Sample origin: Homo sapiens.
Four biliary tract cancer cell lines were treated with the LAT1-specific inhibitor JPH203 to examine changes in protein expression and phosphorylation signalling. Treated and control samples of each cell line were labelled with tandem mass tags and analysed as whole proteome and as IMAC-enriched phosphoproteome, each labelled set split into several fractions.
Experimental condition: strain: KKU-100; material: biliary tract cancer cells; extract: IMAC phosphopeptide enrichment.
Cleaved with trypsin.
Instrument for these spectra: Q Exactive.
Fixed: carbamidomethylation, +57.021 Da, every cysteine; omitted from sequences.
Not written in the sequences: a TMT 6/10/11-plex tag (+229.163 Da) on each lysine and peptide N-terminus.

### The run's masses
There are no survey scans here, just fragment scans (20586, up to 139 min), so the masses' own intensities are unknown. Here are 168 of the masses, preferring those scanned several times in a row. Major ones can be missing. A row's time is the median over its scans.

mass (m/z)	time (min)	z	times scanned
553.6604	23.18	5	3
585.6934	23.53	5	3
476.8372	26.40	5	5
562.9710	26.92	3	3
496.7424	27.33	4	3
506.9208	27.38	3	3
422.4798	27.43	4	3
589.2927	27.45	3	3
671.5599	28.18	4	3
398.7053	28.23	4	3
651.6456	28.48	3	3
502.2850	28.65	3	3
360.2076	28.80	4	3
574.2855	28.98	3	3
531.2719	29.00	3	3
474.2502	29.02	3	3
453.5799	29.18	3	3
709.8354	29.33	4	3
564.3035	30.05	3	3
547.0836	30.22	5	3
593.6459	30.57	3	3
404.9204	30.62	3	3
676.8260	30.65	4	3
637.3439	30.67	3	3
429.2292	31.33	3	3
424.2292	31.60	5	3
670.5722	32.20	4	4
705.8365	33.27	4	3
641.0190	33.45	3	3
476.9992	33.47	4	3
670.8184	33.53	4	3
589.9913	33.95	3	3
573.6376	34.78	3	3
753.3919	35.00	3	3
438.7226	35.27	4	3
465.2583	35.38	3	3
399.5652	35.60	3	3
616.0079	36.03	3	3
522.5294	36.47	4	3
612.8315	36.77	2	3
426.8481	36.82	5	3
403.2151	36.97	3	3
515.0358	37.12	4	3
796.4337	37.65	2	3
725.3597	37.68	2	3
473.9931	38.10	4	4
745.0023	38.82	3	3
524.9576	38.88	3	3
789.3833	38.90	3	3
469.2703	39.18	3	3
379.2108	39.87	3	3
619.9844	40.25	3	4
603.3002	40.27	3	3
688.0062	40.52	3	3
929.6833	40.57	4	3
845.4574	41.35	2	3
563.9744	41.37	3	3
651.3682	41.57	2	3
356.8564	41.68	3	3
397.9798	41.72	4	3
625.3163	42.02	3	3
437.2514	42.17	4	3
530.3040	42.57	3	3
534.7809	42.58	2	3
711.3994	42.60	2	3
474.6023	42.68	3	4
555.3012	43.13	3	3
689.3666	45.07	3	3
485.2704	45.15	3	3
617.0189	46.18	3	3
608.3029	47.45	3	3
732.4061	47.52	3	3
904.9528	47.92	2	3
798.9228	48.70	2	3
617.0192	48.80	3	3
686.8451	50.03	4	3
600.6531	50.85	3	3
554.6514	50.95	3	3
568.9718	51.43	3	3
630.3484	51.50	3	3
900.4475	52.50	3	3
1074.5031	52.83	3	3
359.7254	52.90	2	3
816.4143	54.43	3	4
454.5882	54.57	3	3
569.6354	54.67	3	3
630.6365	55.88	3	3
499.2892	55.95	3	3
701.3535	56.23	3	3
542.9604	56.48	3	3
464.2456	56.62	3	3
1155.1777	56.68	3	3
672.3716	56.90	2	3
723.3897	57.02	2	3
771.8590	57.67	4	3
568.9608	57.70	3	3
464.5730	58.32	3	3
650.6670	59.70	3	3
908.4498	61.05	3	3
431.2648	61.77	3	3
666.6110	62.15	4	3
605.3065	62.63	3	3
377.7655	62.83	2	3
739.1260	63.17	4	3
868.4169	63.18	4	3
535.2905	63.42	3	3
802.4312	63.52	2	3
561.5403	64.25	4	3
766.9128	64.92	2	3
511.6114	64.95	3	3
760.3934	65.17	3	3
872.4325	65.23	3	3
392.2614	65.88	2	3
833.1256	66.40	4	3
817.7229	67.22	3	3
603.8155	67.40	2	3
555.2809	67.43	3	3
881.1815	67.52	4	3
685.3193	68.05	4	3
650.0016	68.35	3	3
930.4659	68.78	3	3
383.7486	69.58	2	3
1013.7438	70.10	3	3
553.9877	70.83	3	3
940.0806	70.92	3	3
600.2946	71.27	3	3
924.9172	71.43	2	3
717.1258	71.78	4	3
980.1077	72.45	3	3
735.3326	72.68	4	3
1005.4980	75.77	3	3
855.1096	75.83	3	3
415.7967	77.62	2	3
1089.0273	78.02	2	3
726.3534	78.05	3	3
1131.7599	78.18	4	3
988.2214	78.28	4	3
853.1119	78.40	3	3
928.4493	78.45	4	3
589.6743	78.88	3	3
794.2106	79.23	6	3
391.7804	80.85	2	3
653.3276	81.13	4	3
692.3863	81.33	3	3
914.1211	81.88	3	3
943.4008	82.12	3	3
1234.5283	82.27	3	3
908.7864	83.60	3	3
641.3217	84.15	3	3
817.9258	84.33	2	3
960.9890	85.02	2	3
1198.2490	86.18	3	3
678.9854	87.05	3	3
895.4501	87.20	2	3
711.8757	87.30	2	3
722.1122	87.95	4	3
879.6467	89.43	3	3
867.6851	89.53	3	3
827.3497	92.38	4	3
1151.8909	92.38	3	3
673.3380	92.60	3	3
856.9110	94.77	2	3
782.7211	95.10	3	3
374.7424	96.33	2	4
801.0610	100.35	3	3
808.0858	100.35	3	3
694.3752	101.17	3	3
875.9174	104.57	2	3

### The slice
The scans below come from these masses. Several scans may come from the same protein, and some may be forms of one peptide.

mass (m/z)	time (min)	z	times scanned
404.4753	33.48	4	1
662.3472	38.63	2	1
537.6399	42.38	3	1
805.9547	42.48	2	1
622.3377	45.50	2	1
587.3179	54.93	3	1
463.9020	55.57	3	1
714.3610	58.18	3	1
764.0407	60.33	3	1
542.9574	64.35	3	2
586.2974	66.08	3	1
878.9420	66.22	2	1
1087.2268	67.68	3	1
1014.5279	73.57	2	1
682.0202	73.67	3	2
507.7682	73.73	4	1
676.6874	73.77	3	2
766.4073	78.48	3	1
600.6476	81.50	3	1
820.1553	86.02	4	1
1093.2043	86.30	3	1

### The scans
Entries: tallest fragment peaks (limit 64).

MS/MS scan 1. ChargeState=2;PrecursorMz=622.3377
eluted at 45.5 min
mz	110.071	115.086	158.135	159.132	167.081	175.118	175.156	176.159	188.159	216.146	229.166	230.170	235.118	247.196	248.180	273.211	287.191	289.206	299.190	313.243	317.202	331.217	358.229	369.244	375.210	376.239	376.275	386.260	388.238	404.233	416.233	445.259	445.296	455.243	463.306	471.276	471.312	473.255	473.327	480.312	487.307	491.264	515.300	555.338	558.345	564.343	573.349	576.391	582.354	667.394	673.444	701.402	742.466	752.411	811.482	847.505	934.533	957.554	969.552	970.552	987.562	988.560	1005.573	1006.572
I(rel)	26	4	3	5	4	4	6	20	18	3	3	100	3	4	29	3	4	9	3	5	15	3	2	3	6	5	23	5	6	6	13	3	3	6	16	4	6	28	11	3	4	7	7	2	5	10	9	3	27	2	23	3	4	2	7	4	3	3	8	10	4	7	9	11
Best candidate: SSS(+79.97)PLSK - 99%
Peak identities: 230.170 (intact tag), 473.255 (b(3)-H3PO4), 673.444 (y(4)), 376.275 (y(1)), 463.306 (y(2)), 317.202 (b(1)), 573.349 (prec-H3PO4++), 289.206 (a(1)), 404.233 (b(2)), 376.239 (a(2)), 742.466 (y(5)-H3PO4), 576.391 (y(3)), 445.296 (y(2)-H2O)

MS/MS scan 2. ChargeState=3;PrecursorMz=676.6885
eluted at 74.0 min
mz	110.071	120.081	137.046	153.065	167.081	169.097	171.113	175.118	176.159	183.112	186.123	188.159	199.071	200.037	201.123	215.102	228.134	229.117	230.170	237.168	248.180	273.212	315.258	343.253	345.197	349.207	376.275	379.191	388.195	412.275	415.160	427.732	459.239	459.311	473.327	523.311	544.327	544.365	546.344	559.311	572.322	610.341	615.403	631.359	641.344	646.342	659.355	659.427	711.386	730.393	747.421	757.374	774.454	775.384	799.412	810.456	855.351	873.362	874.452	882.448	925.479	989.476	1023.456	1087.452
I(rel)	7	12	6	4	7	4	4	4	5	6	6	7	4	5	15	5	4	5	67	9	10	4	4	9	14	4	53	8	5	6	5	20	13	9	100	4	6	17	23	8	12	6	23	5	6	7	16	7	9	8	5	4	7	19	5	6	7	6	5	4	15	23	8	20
Best candidate: IS(+79.97)M(+15.99)SEVDLNVAAPK - 95%
Peak identities: 473.327 (y(2)), 230.170 (intact tag), 376.275 (y(1)), 615.403 (y(4)), 989.476 (b(7)-H3PO4), 1087.452 (b(7)), 775.384 (b(5)-H3PO4), 544.365 (y(3)), 201.123 (internal EV-CO), 237.168 (y(2)++), 343.253 (b(1)), 1023.456 (b(7)-CH4SO), 559.311 (b(3)-H3PO4), 646.342 (b(4)-H3PO4), 855.351 (b(5)-H2O), 412.275 (b(2)-H3PO4), 873.362 (b(5)), 229.117 (internal EV), 215.102 (internal VD), 874.452 (b(6)-H3PO4), 315.258 (a(1)), 171.113 (internal VA), 228.134 (internal LN), 169.097 (internal AP)

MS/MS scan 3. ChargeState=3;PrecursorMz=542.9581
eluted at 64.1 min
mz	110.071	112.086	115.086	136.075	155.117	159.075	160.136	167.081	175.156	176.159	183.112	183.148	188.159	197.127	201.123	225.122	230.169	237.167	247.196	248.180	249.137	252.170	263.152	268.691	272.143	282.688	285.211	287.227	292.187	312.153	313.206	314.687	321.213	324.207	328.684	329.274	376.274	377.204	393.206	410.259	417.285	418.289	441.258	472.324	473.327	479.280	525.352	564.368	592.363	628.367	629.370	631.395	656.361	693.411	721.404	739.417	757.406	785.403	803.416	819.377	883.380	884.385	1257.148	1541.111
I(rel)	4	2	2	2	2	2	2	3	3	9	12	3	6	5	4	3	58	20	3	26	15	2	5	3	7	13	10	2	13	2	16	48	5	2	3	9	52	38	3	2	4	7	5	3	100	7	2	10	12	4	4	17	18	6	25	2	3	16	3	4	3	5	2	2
Best candidate: M(+15.99)PS(+79.97)LEISAPK - 99%
Peak identities: 473.327 (y(2)), 230.169 (intact tag), 376.274 (y(1)), 377.204 (b(1)), 237.167 (y(2)++), 656.361 (b(4)-H3PO4), 631.395 (y(4)), 785.403 (b(5)-H3PO4), 819.377 (b(5)-CH4SO), 883.380 (b(5)), 410.259 (b(2)-CH4SO)

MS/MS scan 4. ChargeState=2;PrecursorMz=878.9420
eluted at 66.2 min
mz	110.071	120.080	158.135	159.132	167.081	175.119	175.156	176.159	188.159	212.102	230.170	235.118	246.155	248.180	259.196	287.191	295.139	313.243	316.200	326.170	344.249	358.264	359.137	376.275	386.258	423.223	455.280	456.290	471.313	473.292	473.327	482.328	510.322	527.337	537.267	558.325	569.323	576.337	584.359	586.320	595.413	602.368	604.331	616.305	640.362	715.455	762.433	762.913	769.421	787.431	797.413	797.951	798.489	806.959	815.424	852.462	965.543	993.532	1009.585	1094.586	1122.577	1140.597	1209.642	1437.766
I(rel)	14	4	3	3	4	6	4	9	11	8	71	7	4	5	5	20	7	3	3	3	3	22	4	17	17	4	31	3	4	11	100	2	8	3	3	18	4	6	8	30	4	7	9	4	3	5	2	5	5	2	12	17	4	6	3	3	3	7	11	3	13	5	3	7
Best candidate: GVS(+79.97)MPNM(+15.99)LEPK - 99%
Peak identities: 473.327 (y(2)), 230.170 (intact tag), 455.280 (b(3)-H3PO4), 586.320 (b(4)-H3PO4), 358.264 (a(2)), 287.191 (b(1)), 386.258 (b(2)), 376.275 (y(1)), 797.413 (b(6)-H3PO4), 1009.585 (y(7)-CH4SO), 212.102 (internal PN), 584.359 (y(3)-H2O), 602.368 (y(3)), 715.455 (y(4)), 259.196 (a(1)), 798.489 (y(5)-CH4SO), 359.137 (internal PNM(+15.99))

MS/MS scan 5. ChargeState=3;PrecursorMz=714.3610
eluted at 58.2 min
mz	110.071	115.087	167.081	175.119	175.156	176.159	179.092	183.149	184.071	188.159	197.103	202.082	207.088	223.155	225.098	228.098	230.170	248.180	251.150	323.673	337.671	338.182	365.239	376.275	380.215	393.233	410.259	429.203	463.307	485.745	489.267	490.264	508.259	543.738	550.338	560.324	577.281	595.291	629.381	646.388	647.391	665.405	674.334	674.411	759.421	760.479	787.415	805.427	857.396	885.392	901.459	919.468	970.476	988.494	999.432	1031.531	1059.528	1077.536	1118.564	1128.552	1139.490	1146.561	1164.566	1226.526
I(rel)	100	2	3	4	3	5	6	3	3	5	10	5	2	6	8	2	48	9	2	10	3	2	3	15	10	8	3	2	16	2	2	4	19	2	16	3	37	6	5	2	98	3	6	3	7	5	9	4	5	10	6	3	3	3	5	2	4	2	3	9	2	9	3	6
Best candidate: YDS(+79.97)PINSASHIPSSK - 99%
Peak identities: 110.071 (imm(H)), 647.391 (y(4)), 230.170 (intact tag), 577.281 (b(3)-H3PO4), 508.259 (b(2)), 550.338 (y(3)), 463.307 (y(2)), 376.275 (y(1)), 885.392 (b(5)), 197.103 (internal SH-CO), 1146.561 (b(9)-H3PO4), 787.415 (b(5)-H3PO4), 393.233 (b(1)), 225.098 (internal SH), 1226.526 (b(9)-H2O), 223.155 (y(2)-H2O++), 674.334 (b(4)-H3PO4), 901.459 (b(6)-H3PO4), 760.479 (y(5)), 202.082 (internal NS), 857.396 (a(5)), 629.381 (y(4)-H2O), 999.432 (b(6)), 1059.528 (b(8)-H3PO4), 184.071 (internal NS-H2O), 365.239 (a(1)), 988.494 (b(7)-H3PO4), 207.088 (internal SH-H2O), 251.150 (internal HI), 1139.490 (b(8)-H2O), 338.182 (internal SHI)

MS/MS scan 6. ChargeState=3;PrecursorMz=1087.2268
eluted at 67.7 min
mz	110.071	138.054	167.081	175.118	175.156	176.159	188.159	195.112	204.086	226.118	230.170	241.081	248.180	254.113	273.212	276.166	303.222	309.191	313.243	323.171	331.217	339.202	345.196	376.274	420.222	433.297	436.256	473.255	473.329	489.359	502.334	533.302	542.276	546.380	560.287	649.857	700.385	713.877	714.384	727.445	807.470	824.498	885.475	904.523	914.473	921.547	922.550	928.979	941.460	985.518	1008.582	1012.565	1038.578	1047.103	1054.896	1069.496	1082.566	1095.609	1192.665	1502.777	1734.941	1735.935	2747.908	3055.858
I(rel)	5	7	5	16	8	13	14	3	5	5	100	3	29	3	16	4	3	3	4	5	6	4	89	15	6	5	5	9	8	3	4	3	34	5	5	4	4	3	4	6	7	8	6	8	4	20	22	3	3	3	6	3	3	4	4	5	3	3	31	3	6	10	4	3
Best candidate: no confident match

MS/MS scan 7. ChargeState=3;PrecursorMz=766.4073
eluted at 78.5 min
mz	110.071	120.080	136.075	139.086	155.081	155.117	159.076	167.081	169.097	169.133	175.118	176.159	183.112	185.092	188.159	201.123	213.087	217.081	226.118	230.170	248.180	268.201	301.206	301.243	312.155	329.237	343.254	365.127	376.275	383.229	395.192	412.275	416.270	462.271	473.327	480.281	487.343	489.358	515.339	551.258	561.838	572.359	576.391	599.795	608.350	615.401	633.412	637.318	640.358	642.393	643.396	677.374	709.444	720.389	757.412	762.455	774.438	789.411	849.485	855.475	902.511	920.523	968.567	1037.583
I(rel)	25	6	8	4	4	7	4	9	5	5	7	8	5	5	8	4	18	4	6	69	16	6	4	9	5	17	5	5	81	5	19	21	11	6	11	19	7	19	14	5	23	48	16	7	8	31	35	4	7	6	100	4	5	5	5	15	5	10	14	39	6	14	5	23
Best candidate: VSVGAPDLS(+79.97)LEASEGSIK - 99%
Peak identities: 643.396 (b(5)), 376.275 (y(1)), 230.170 (intact tag), 572.359 (b(4)), 855.475 (b(7)), 633.412 (y(4)), 615.401 (y(4)-H2O), 1037.583 (b(9)-H3PO4), 489.358 (y(2)), 213.087 (internal PD), 329.237 (b(1)), 576.391 (y(3)), 762.455 (y(5)), 920.523 (y(7)), 849.485 (y(6)), 515.339 (b(3)), 416.270 (b(2)), 301.243 (a(1)), 487.343 (a(3)), 226.118 (internal GAP), 902.511 (y(7)-H2O), 183.112 (internal SI-H2O), 169.097 (internal AP), 968.567 (b(8)), 185.092 (internal PD-CO), 217.081 (internal SE), 201.123 (internal SI), 159.076 (internal AS)

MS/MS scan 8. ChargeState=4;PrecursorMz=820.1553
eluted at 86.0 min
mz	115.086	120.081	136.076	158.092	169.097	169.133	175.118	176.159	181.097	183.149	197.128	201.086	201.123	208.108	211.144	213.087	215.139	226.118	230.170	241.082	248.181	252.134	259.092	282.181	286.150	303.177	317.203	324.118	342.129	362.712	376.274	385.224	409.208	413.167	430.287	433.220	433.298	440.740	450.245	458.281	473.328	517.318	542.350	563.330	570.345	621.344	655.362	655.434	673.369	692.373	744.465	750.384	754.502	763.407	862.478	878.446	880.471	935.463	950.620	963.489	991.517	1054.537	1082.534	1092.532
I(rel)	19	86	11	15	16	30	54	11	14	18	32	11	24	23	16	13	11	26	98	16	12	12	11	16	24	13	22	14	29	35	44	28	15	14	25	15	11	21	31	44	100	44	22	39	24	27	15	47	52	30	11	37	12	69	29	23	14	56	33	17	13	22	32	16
Best candidate: SLSSS(+79.97)PQAQPPRPAELSDEEVAELFQR - 60%; SLSS(+79.97)SPQAQPPRPAELSDEEVAELFQR - 30%
Peak identities (first sequence): 230.170 (intact tag), 120.081 (imm(F)), 763.407 (y(6)), 175.118 (y(1)), 673.369 (b(5)-H3PO4), 517.318 (b(3)), 563.330 (y(4)), 450.245 (y(3)), 692.373 (y(5)), 862.478 (y(7)), 430.287 (b(2)), 286.150 (y(2)-NH3), 317.203 (b(1)), 433.220 (y(3)-NH3), 158.092 (y(1)-NH3), 991.517 (y(8)), 303.177 (y(2))

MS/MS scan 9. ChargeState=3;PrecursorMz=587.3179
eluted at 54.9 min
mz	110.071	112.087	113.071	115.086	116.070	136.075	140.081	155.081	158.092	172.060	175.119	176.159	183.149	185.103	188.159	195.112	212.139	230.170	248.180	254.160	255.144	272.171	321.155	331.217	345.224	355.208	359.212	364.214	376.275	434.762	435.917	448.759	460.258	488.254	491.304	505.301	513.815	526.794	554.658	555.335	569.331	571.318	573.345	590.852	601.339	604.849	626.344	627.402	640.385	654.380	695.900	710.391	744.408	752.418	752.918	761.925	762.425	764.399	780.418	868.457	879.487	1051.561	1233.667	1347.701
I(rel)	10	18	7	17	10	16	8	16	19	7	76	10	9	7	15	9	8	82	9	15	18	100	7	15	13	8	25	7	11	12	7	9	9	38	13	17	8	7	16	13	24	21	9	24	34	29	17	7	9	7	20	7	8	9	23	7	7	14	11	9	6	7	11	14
Best candidate: EELYSKVT(+79.97)PR - 99%
Peak identities: 272.171 (y(2)), 230.170 (intact tag), 175.119 (y(1)), 488.254 (b(2)), 601.339 (b(3)), 604.849 (b(6)++), 359.212 (b(1)), 695.900 (b(8)-H3PO4++), 158.092 (y(1)-NH3), 255.144 (y(2)-NH3), 112.087 (imm(R-NH3)), 554.658 (prec-H3PO4+++), 136.075 (imm(Y)), 331.217 (a(1)), 254.160 (y(2)-H2O), 764.399 (b(4)), 460.258 (a(2)), 573.345 (a(3)), 355.208 (y(3)-H3PO4), 654.380 (b(7)++)

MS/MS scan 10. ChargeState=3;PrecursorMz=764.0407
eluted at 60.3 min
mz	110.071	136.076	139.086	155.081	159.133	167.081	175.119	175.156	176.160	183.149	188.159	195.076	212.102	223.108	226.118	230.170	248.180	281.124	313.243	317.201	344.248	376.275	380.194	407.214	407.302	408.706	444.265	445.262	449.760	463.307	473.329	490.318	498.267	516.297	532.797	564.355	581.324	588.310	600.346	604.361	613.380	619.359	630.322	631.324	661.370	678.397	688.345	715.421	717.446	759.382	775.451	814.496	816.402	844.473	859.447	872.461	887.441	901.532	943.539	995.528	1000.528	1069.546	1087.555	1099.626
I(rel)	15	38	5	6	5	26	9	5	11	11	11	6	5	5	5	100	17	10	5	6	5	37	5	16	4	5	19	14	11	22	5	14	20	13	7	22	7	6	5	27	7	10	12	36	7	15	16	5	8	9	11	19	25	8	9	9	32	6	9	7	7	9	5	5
Best candidate: RTCPS(+79.97)LS(+79.97)PTSPLNNK - 95%
Peak identities: 230.170 (intact tag), 376.275 (y(1)), 604.361 (y(3)), 814.496 (y(5)), 407.214 (b(5)-H3PO4++), 490.318 (y(2)), 630.322 (b(3)-NH3), 619.359 (a(3)), 717.446 (y(4)), 901.532 (y(6)), 1099.626 (y(8))

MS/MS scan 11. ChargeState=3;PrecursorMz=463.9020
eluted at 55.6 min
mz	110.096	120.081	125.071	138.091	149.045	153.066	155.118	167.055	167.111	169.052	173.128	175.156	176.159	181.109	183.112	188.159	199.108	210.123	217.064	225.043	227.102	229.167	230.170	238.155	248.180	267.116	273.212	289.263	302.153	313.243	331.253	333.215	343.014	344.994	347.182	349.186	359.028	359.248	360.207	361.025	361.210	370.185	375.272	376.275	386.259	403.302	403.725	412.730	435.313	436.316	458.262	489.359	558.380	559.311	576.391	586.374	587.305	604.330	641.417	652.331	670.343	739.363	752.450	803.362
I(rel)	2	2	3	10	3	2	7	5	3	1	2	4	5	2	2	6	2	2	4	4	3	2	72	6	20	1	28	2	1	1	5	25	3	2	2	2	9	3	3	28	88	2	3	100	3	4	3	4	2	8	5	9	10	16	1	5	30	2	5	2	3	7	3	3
Best candidate: MPEM(+15.99)S(+79.97)IK - 99%
Peak identities: 376.275 (y(1)), 361.210 (b(1)), 230.170 (intact tag), 587.305 (b(3)), 333.215 (a(1)), 559.311 (a(3)), 558.380 (y(3)-H3PO4), 489.359 (y(2)), 458.262 (b(2)), 803.362 (b(5)-H3PO4), 227.102 (internal PE), 359.248 (y(1)-NH3), 670.343 (b(4)-CH4SO), 199.108 (internal PE-CO)

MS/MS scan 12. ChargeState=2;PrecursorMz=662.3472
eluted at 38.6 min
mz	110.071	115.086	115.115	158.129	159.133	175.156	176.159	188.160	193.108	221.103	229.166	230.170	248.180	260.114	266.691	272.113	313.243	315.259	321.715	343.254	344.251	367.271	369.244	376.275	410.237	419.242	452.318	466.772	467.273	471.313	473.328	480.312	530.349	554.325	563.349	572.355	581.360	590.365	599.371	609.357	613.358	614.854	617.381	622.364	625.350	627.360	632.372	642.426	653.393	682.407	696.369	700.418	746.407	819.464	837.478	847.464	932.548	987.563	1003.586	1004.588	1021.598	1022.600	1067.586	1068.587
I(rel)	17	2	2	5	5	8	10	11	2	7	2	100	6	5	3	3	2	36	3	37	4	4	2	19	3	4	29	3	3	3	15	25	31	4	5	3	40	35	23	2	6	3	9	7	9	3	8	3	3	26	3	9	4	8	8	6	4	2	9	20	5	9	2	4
Best candidate: IHM(+15.99)S(+79.97)GPK - 99%
Peak identities: 230.170 (intact tag), 343.254 (b(1)), 315.259 (a(1)), 530.349 (y(3)), 452.318 (a(2)), 480.312 (b(2)), 599.371 (y(4)-H3PO4), 376.275 (y(1)), 110.071 (imm(H)), 473.328 (y(2)), 613.358 (prec-H3PO4++), 563.349 (b(3)-CH4SO), 746.407 (y(5)-H3PO4), 696.369 (b(4)-H3PO4)

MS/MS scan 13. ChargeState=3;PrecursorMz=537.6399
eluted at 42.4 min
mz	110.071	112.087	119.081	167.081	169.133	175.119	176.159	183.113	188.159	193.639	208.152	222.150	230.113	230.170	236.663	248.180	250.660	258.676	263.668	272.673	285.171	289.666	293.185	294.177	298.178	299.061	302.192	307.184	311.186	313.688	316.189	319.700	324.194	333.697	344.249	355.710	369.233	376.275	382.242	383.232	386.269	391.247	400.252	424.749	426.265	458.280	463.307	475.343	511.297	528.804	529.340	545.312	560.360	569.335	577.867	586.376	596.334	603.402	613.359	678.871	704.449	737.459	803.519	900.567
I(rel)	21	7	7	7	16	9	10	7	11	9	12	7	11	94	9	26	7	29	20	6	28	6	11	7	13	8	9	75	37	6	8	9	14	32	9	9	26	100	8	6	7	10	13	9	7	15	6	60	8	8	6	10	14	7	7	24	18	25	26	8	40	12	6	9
Best candidate: RGTS(+79.97)PVTQVK - 65%; RGT(+79.97)SPVTQVK - 30%
Peak identities (first sequence): 376.275 (y(1)), 230.170 (intact tag), 307.184 (b(4)-H3PO4++), 475.343 (y(2)), 704.449 (y(4)), 613.359 (b(4)-H3PO4), 603.402 (y(3)), 586.376 (y(3)-NH3), 263.668 (b(3)-H2O++), 298.178 (internal PVT), 900.567 (y(6)), 355.710 (b(5)-H3PO4++), 193.639 (b(1)++), 222.150 (b(2)++), 426.265 (b(2)-NH3), 112.087 (imm(R-NH3)), 569.335 (b(9)-H3PO4++), 386.269 (b(1)), 803.519 (y(5)), 272.673 (b(3)++)

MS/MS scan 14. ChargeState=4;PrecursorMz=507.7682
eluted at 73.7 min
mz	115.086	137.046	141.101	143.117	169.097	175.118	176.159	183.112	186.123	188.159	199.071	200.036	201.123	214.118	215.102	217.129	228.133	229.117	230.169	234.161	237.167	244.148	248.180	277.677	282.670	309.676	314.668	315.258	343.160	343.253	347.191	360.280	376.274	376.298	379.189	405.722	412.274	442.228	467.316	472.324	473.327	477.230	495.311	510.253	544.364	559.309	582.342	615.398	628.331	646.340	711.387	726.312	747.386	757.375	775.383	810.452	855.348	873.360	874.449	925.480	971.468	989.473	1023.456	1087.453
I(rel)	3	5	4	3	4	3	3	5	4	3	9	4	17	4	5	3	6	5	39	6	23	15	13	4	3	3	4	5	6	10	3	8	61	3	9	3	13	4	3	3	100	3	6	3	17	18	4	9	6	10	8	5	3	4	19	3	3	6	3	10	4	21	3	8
Same neutral mass as scan 2, at another charge and at about the same time. Shared peaks include scan 2's b(1), b(5), b(7), y(1), y(2), y(2)++, y(3) and y(4).
Best candidate: IS(+79.97)M(+15.99)SEVDLNVAAPK - 99%
Peak identities: 473.327 (y(2)), 376.274 (y(1)), 230.169 (intact tag), 237.167 (y(2)++), 989.473 (b(7)-H3PO4), 775.383 (b(5)-H3PO4), 559.309 (b(3)-H3PO4), 201.123 (internal EV-CO), 544.364 (y(3)), 412.274 (b(2)-H3PO4), 646.340 (b(4)-H3PO4), 343.253 (b(1)), 615.398 (y(4)), 1087.453 (b(7)), 228.133 (internal LN), 343.160 (internal DLN), 873.360 (b(5)), 215.102 (internal VD), 726.312 (b(4)-H2O), 229.117 (internal EV), 315.258 (a(1)), 214.118 (internal NV), 141.101 (internal AP-CO), 169.097 (internal AP), 442.228 (internal VDLN), 186.123 (internal NV-CO), 510.253 (b(2)), 1023.456 (b(7)-CH4SO), 874.449 (b(6)-H3PO4), 855.348 (b(5)-H2O)

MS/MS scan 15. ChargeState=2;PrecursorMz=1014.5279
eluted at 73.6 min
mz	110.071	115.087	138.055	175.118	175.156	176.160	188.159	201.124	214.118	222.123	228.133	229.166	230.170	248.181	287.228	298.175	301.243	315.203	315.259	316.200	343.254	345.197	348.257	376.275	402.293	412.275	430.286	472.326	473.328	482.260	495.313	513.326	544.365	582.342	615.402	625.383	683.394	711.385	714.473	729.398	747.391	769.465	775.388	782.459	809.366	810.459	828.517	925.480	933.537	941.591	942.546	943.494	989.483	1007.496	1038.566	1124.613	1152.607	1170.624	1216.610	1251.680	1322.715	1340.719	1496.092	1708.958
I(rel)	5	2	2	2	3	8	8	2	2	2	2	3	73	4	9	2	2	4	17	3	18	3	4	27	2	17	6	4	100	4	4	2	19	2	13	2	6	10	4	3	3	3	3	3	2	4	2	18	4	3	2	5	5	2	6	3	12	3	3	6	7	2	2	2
The same neutral mass as scan 2, in a different charge state and at about the same time. A modification may sit on another residue here, which would move the fragments between the two sites. Recurring here: scan 2's b(1), y(1), y(2), y(3) and y(4).
Best candidate: ISM(+15.99)S(+79.97)EVDLNVAAPK - 90%; IS(+79.97)M(+15.99)SEVDLNVAAPK - 10%
Peak identities (first sequence): 473.328 (y(2)), 230.170 (intact tag), 376.275 (y(1)), 544.365 (y(3)), 343.254 (b(1)), 315.259 (a(1)), 412.275 (b(2)-H2O), 615.402 (y(4)), 430.286 (b(2)), 989.483 (b(7)-H3PO4), 714.473 (y(5)), 941.591 (y(7)), 775.388 (b(5)-H3PO4), 1216.610 (b(9)-H3PO4), 228.133 (internal LN), 513.326 (b(3)-CH4SO), 828.517 (y(6)), 809.366 (b(5)-CH4SO), 402.293 (a(2)), 214.118 (internal NV)

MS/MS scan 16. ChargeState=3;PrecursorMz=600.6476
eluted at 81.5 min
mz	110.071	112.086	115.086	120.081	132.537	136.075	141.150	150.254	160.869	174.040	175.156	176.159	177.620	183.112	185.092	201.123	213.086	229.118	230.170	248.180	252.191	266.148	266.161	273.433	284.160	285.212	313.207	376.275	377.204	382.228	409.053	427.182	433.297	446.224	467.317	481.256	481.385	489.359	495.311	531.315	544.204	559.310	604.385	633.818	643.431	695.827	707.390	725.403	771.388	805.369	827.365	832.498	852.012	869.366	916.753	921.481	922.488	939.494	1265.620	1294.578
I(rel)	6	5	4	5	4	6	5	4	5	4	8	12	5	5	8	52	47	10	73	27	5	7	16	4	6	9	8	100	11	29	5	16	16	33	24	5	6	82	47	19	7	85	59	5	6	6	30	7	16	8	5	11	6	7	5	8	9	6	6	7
Best candidate: M(+15.99)S(+79.97)LPDVDLDLK - 99%
Peak identities: 376.275 (y(1)), 559.310 (b(3)-H3PO4), 489.359 (y(2)), 230.170 (intact tag), 604.385 (y(3)), 446.224 (b(2)-H3PO4), 427.182 (internal PDVD), 771.388 (b(5)-H3PO4), 377.204 (b(1)), 832.498 (y(5)), 805.369 (b(5)-CH4SO), 869.366 (b(5)), 544.204 (b(2))

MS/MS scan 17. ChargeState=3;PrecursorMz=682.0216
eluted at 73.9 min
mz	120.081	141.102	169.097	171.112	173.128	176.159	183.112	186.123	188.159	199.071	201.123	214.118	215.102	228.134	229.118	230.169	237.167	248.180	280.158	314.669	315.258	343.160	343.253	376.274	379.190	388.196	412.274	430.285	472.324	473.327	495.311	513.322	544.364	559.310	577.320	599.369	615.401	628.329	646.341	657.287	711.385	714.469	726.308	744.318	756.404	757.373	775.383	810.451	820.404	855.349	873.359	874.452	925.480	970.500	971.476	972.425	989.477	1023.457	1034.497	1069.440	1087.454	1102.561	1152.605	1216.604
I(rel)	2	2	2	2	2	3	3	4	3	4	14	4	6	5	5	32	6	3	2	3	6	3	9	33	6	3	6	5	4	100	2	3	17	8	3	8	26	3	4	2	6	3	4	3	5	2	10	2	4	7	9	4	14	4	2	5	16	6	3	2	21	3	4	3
Best candidate: ISM(+15.99)QDVDLSLGS(+79.97)PK - 90%; ISM(+15.99)QDVDLS(+79.97)LGSPK - 5%
Peak identities (first sequence): 473.327 (y(2)), 376.274 (y(1)), 230.169 (intact tag), 343.253 (b(1)), 599.369 (y(4)-H3PO4), 559.310 (b(3)-H2O), 237.167 (y(2)++), 412.274 (b(2)-H2O), 315.258 (a(1)), 756.404 (b(5)-CH4SO), 430.285 (b(2)), 820.404 (b(5)), 970.500 (b(7)-CH4SO), 577.320 (b(3)), 1216.604 (b(9)-H2O), 343.160 (internal QDV), 513.322 (b(3)-CH4SO), 1034.497 (b(7))

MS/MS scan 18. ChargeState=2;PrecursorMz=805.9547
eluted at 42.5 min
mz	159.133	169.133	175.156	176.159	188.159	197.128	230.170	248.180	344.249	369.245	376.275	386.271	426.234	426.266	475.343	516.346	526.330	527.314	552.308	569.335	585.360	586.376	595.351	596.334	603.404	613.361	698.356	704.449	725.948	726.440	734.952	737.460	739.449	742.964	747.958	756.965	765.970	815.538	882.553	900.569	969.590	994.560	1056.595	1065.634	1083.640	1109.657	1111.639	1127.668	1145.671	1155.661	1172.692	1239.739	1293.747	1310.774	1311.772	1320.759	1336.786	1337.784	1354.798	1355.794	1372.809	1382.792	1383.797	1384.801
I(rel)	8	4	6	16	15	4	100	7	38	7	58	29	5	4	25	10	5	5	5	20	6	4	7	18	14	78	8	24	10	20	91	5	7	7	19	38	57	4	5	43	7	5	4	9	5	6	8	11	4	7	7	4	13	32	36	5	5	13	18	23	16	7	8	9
Best candidate: RGTS(+79.97)PVTQVK - 98%
Peak identities: 230.170 (intact tag), 613.361 (b(4)-H3PO4), 376.275 (y(1)), 900.569 (y(6)), 756.965 (prec-H3PO4++), 386.271 (b(1)), 475.343 (y(2)), 704.449 (y(4)), 569.335 (b(9)-H3PO4++), 603.404 (y(3)), 1127.668 (y(9)-H3PO4), 516.346 (a(3)), 969.590 (y(7)-H3PO4), 426.234 (internal PVTQ), 527.314 (b(3)-NH3), 882.553 (y(6)-H2O), 526.330 (b(3)-H2O), 426.266 (b(2)-NH3), 586.376 (y(3)-NH3)

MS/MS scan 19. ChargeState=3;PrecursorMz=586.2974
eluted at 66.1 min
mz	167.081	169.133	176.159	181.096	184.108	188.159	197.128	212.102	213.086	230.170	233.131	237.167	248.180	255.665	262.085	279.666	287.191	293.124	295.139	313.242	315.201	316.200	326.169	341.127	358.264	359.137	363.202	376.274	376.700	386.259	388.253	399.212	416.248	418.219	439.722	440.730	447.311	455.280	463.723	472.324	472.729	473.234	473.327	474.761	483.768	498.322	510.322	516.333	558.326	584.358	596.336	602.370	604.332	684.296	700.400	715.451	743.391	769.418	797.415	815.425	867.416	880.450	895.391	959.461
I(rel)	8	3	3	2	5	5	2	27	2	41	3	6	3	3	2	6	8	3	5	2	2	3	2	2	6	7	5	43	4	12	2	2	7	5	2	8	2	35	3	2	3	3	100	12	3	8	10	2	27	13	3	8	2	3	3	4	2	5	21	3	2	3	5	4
The same neutral mass as scan 4, at another charge and at about the same time. Recurring here: scan 4's b(1), b(2), y(1), y(2), y(3) and y(4).
Best candidate: GVS(+79.97)MPNM(+15.99)LEPK - 99%
Peak identities: 473.327 (y(2)), 376.274 (y(1)), 230.170 (intact tag), 455.280 (b(3)-H3PO4), 212.102 (internal PN), 797.415 (b(6)-H3PO4), 584.358 (y(3)-H2O), 386.259 (b(2)), 287.191 (b(1)), 602.370 (y(3)), 359.137 (internal PNM(+15.99)), 358.264 (a(2)), 237.167 (y(2)++), 895.391 (b(6)), 184.108 (internal PN-CO), 715.451 (y(4)), 684.296 (b(4)), 262.085 (internal NM(+15.99))

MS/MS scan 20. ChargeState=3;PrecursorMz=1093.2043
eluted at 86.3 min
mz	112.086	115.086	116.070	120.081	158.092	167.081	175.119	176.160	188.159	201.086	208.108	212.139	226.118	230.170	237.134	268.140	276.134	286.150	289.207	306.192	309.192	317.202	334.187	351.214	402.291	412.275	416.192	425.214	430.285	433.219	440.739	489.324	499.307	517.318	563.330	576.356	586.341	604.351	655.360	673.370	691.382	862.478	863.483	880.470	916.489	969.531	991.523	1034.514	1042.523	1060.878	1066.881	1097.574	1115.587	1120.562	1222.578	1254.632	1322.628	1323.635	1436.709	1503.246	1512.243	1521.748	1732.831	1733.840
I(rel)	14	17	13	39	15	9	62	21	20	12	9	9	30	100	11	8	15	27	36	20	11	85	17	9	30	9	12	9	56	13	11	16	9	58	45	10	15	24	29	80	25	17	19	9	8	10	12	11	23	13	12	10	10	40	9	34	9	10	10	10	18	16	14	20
Best candidate: SLSSSPQAQPPRPAELS(+79.97)DEEVAELFQR - 55%; SLSSS(+79.97)PQAQPPRPAELSDEEVAELFQR - 30%
Peak identities (first sequence): 230.170 (intact tag), 317.202 (b(1)), 673.370 (b(5)-H2O), 175.119 (y(1)), 517.318 (b(3)), 430.285 (b(2)), 563.330 (y(4)), 1120.562 (y(9)), 120.081 (imm(F)), 289.207 (a(1)), 226.118 (internal PQ), 402.291 (a(2)), 286.150 (y(2)-NH3), 691.382 (b(5)), 604.351 (b(4)), 862.478 (y(7)), 489.324 (a(3)), 158.092 (y(1)-NH3), 586.341 (b(4)-H2O), 276.134 (internal FQ), 112.086 (imm(R-NH3)), 433.219 (y(3)-NH3), 991.523 (y(8)), 201.086 (internal AE), 1503.246 (b(26)-H3PO4++), 576.356 (a(4)), 1097.574 (b(9)-H2O), 1115.587 (b(9)), 351.214 (internal PPR), 425.214 (internal PQAQ), 499.307 (b(3)-H2O), 412.275 (b(2)-H2O), 916.489 (b(7))

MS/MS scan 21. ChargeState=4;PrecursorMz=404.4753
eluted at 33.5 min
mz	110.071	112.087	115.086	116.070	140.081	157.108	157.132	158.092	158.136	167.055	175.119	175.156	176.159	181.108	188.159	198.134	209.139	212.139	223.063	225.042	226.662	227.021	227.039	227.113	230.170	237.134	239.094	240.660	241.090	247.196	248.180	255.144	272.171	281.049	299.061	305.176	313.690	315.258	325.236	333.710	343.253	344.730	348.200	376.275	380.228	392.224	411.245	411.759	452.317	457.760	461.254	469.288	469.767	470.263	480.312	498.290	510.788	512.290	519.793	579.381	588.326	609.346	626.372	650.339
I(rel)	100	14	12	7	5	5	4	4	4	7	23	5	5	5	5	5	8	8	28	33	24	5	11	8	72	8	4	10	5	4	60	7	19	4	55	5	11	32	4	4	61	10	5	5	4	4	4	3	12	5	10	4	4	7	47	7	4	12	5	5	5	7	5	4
Best candidate: IHVSRS(+79.97)PTRPR - 98%
Peak identities: 110.071 (imm(H)), 230.170 (intact tag), 343.253 (b(1)), 480.312 (b(2)), 315.258 (a(1)), 175.119 (y(1)), 272.171 (y(2)), 112.087 (imm(R-NH3)), 512.290 (y(4)-NH3), 452.317 (a(2)), 313.690 (y(5)++), 240.660 (b(2)++), 237.134 (internal HV), 209.139 (internal HV-CO), 609.346 (y(5)-NH3), 255.144 (y(2)-NH3), 305.176 (y(5)-NH3++), 348.200 (y(6)-H3PO4++), 157.108 (y(1)-H2O), 626.372 (y(5)), 579.381 (b(3)), 158.092 (y(1)-NH3), 333.710 (b(4)++), 411.245 (y(3)-NH3), 469.767 (y(8)-H3PO4++), 411.759 (b(5)++)

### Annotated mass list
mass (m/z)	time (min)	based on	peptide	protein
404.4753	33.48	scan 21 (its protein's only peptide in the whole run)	IHVSRS(+79.97)PTRPR	ZNF672 (rests on one peptide)
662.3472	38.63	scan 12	IHM(+15.99)S(+79.97)GPK	AHNAK
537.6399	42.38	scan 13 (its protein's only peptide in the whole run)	RGTS(+79.97)PVTQVK (site uncertain)	SOX6 (rests on one peptide)
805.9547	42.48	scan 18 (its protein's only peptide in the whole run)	RGTS(+79.97)PVTQVK	SOX6 (rests on one peptide)
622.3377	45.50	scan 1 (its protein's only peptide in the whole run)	SSS(+79.97)PLSK	UBA1 (or a close relative) (rests on one peptide)
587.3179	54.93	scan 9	EELYSKVT(+79.97)PR	UBASH3B
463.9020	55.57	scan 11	MPEM(+15.99)S(+79.97)IK	AHNAK
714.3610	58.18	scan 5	YDS(+79.97)PINSASHIPSSK	ABLIM1
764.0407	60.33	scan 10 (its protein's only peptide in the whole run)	RTCPS(+79.97)LS(+79.97)PTSPLNNK	PIAS1 (rests on one peptide)
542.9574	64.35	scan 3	M(+15.99)PS(+79.97)LEISAPK	AHNAK
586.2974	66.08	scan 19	GVS(+79.97)MPNM(+15.99)LEPK	ABLIM1
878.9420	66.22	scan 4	GVS(+79.97)MPNM(+15.99)LEPK	ABLIM1
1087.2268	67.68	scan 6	unknown	-
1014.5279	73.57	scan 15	ISM(+15.99)S(+79.97)EVDLNVAAPK (site uncertain)	AHNAK
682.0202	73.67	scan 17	ISM(+15.99)QDVDLSLGS(+79.97)PK (site uncertain)	AHNAK
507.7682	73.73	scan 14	IS(+79.97)M(+15.99)SEVDLNVAAPK	AHNAK
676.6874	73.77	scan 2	IS(+79.97)M(+15.99)SEVDLNVAAPK	AHNAK
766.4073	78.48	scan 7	VSVGAPDLS(+79.97)LEASEGSIK	AHNAK
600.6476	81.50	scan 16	M(+15.99)S(+79.97)LPDVDLDLK	AHNAK
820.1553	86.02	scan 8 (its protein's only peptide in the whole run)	SLSSS(+79.97)PQAQPPRPAELSDEEVAELFQR (site uncertain)	GRIPAP1 (rests on one peptide)
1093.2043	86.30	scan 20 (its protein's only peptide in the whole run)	SLSSSPQAQPPRPAELS(+79.97)DEEVAELFQR (site uncertain)	GRIPAP1 (rests on one peptide)

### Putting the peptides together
- Scans 2, 3, 7, 11, 12, 14, 15, 16 and 17: 7 peptides of Neuroblast differentiation-associated protein AHNAK (AHNAK, Q09666). These scans cover residues 500-513, 569-582, 1067-1077, 1441-1447, 4906-4915, 5028-5034 and 5385-5402 of its 5890 residues.
- Scans 4, 5 and 19: 2 peptides of Actin-binding LIM protein 1 (ABLIM1, O14639). These scans cover residues 638-652 and 704-714 of its 778 residues.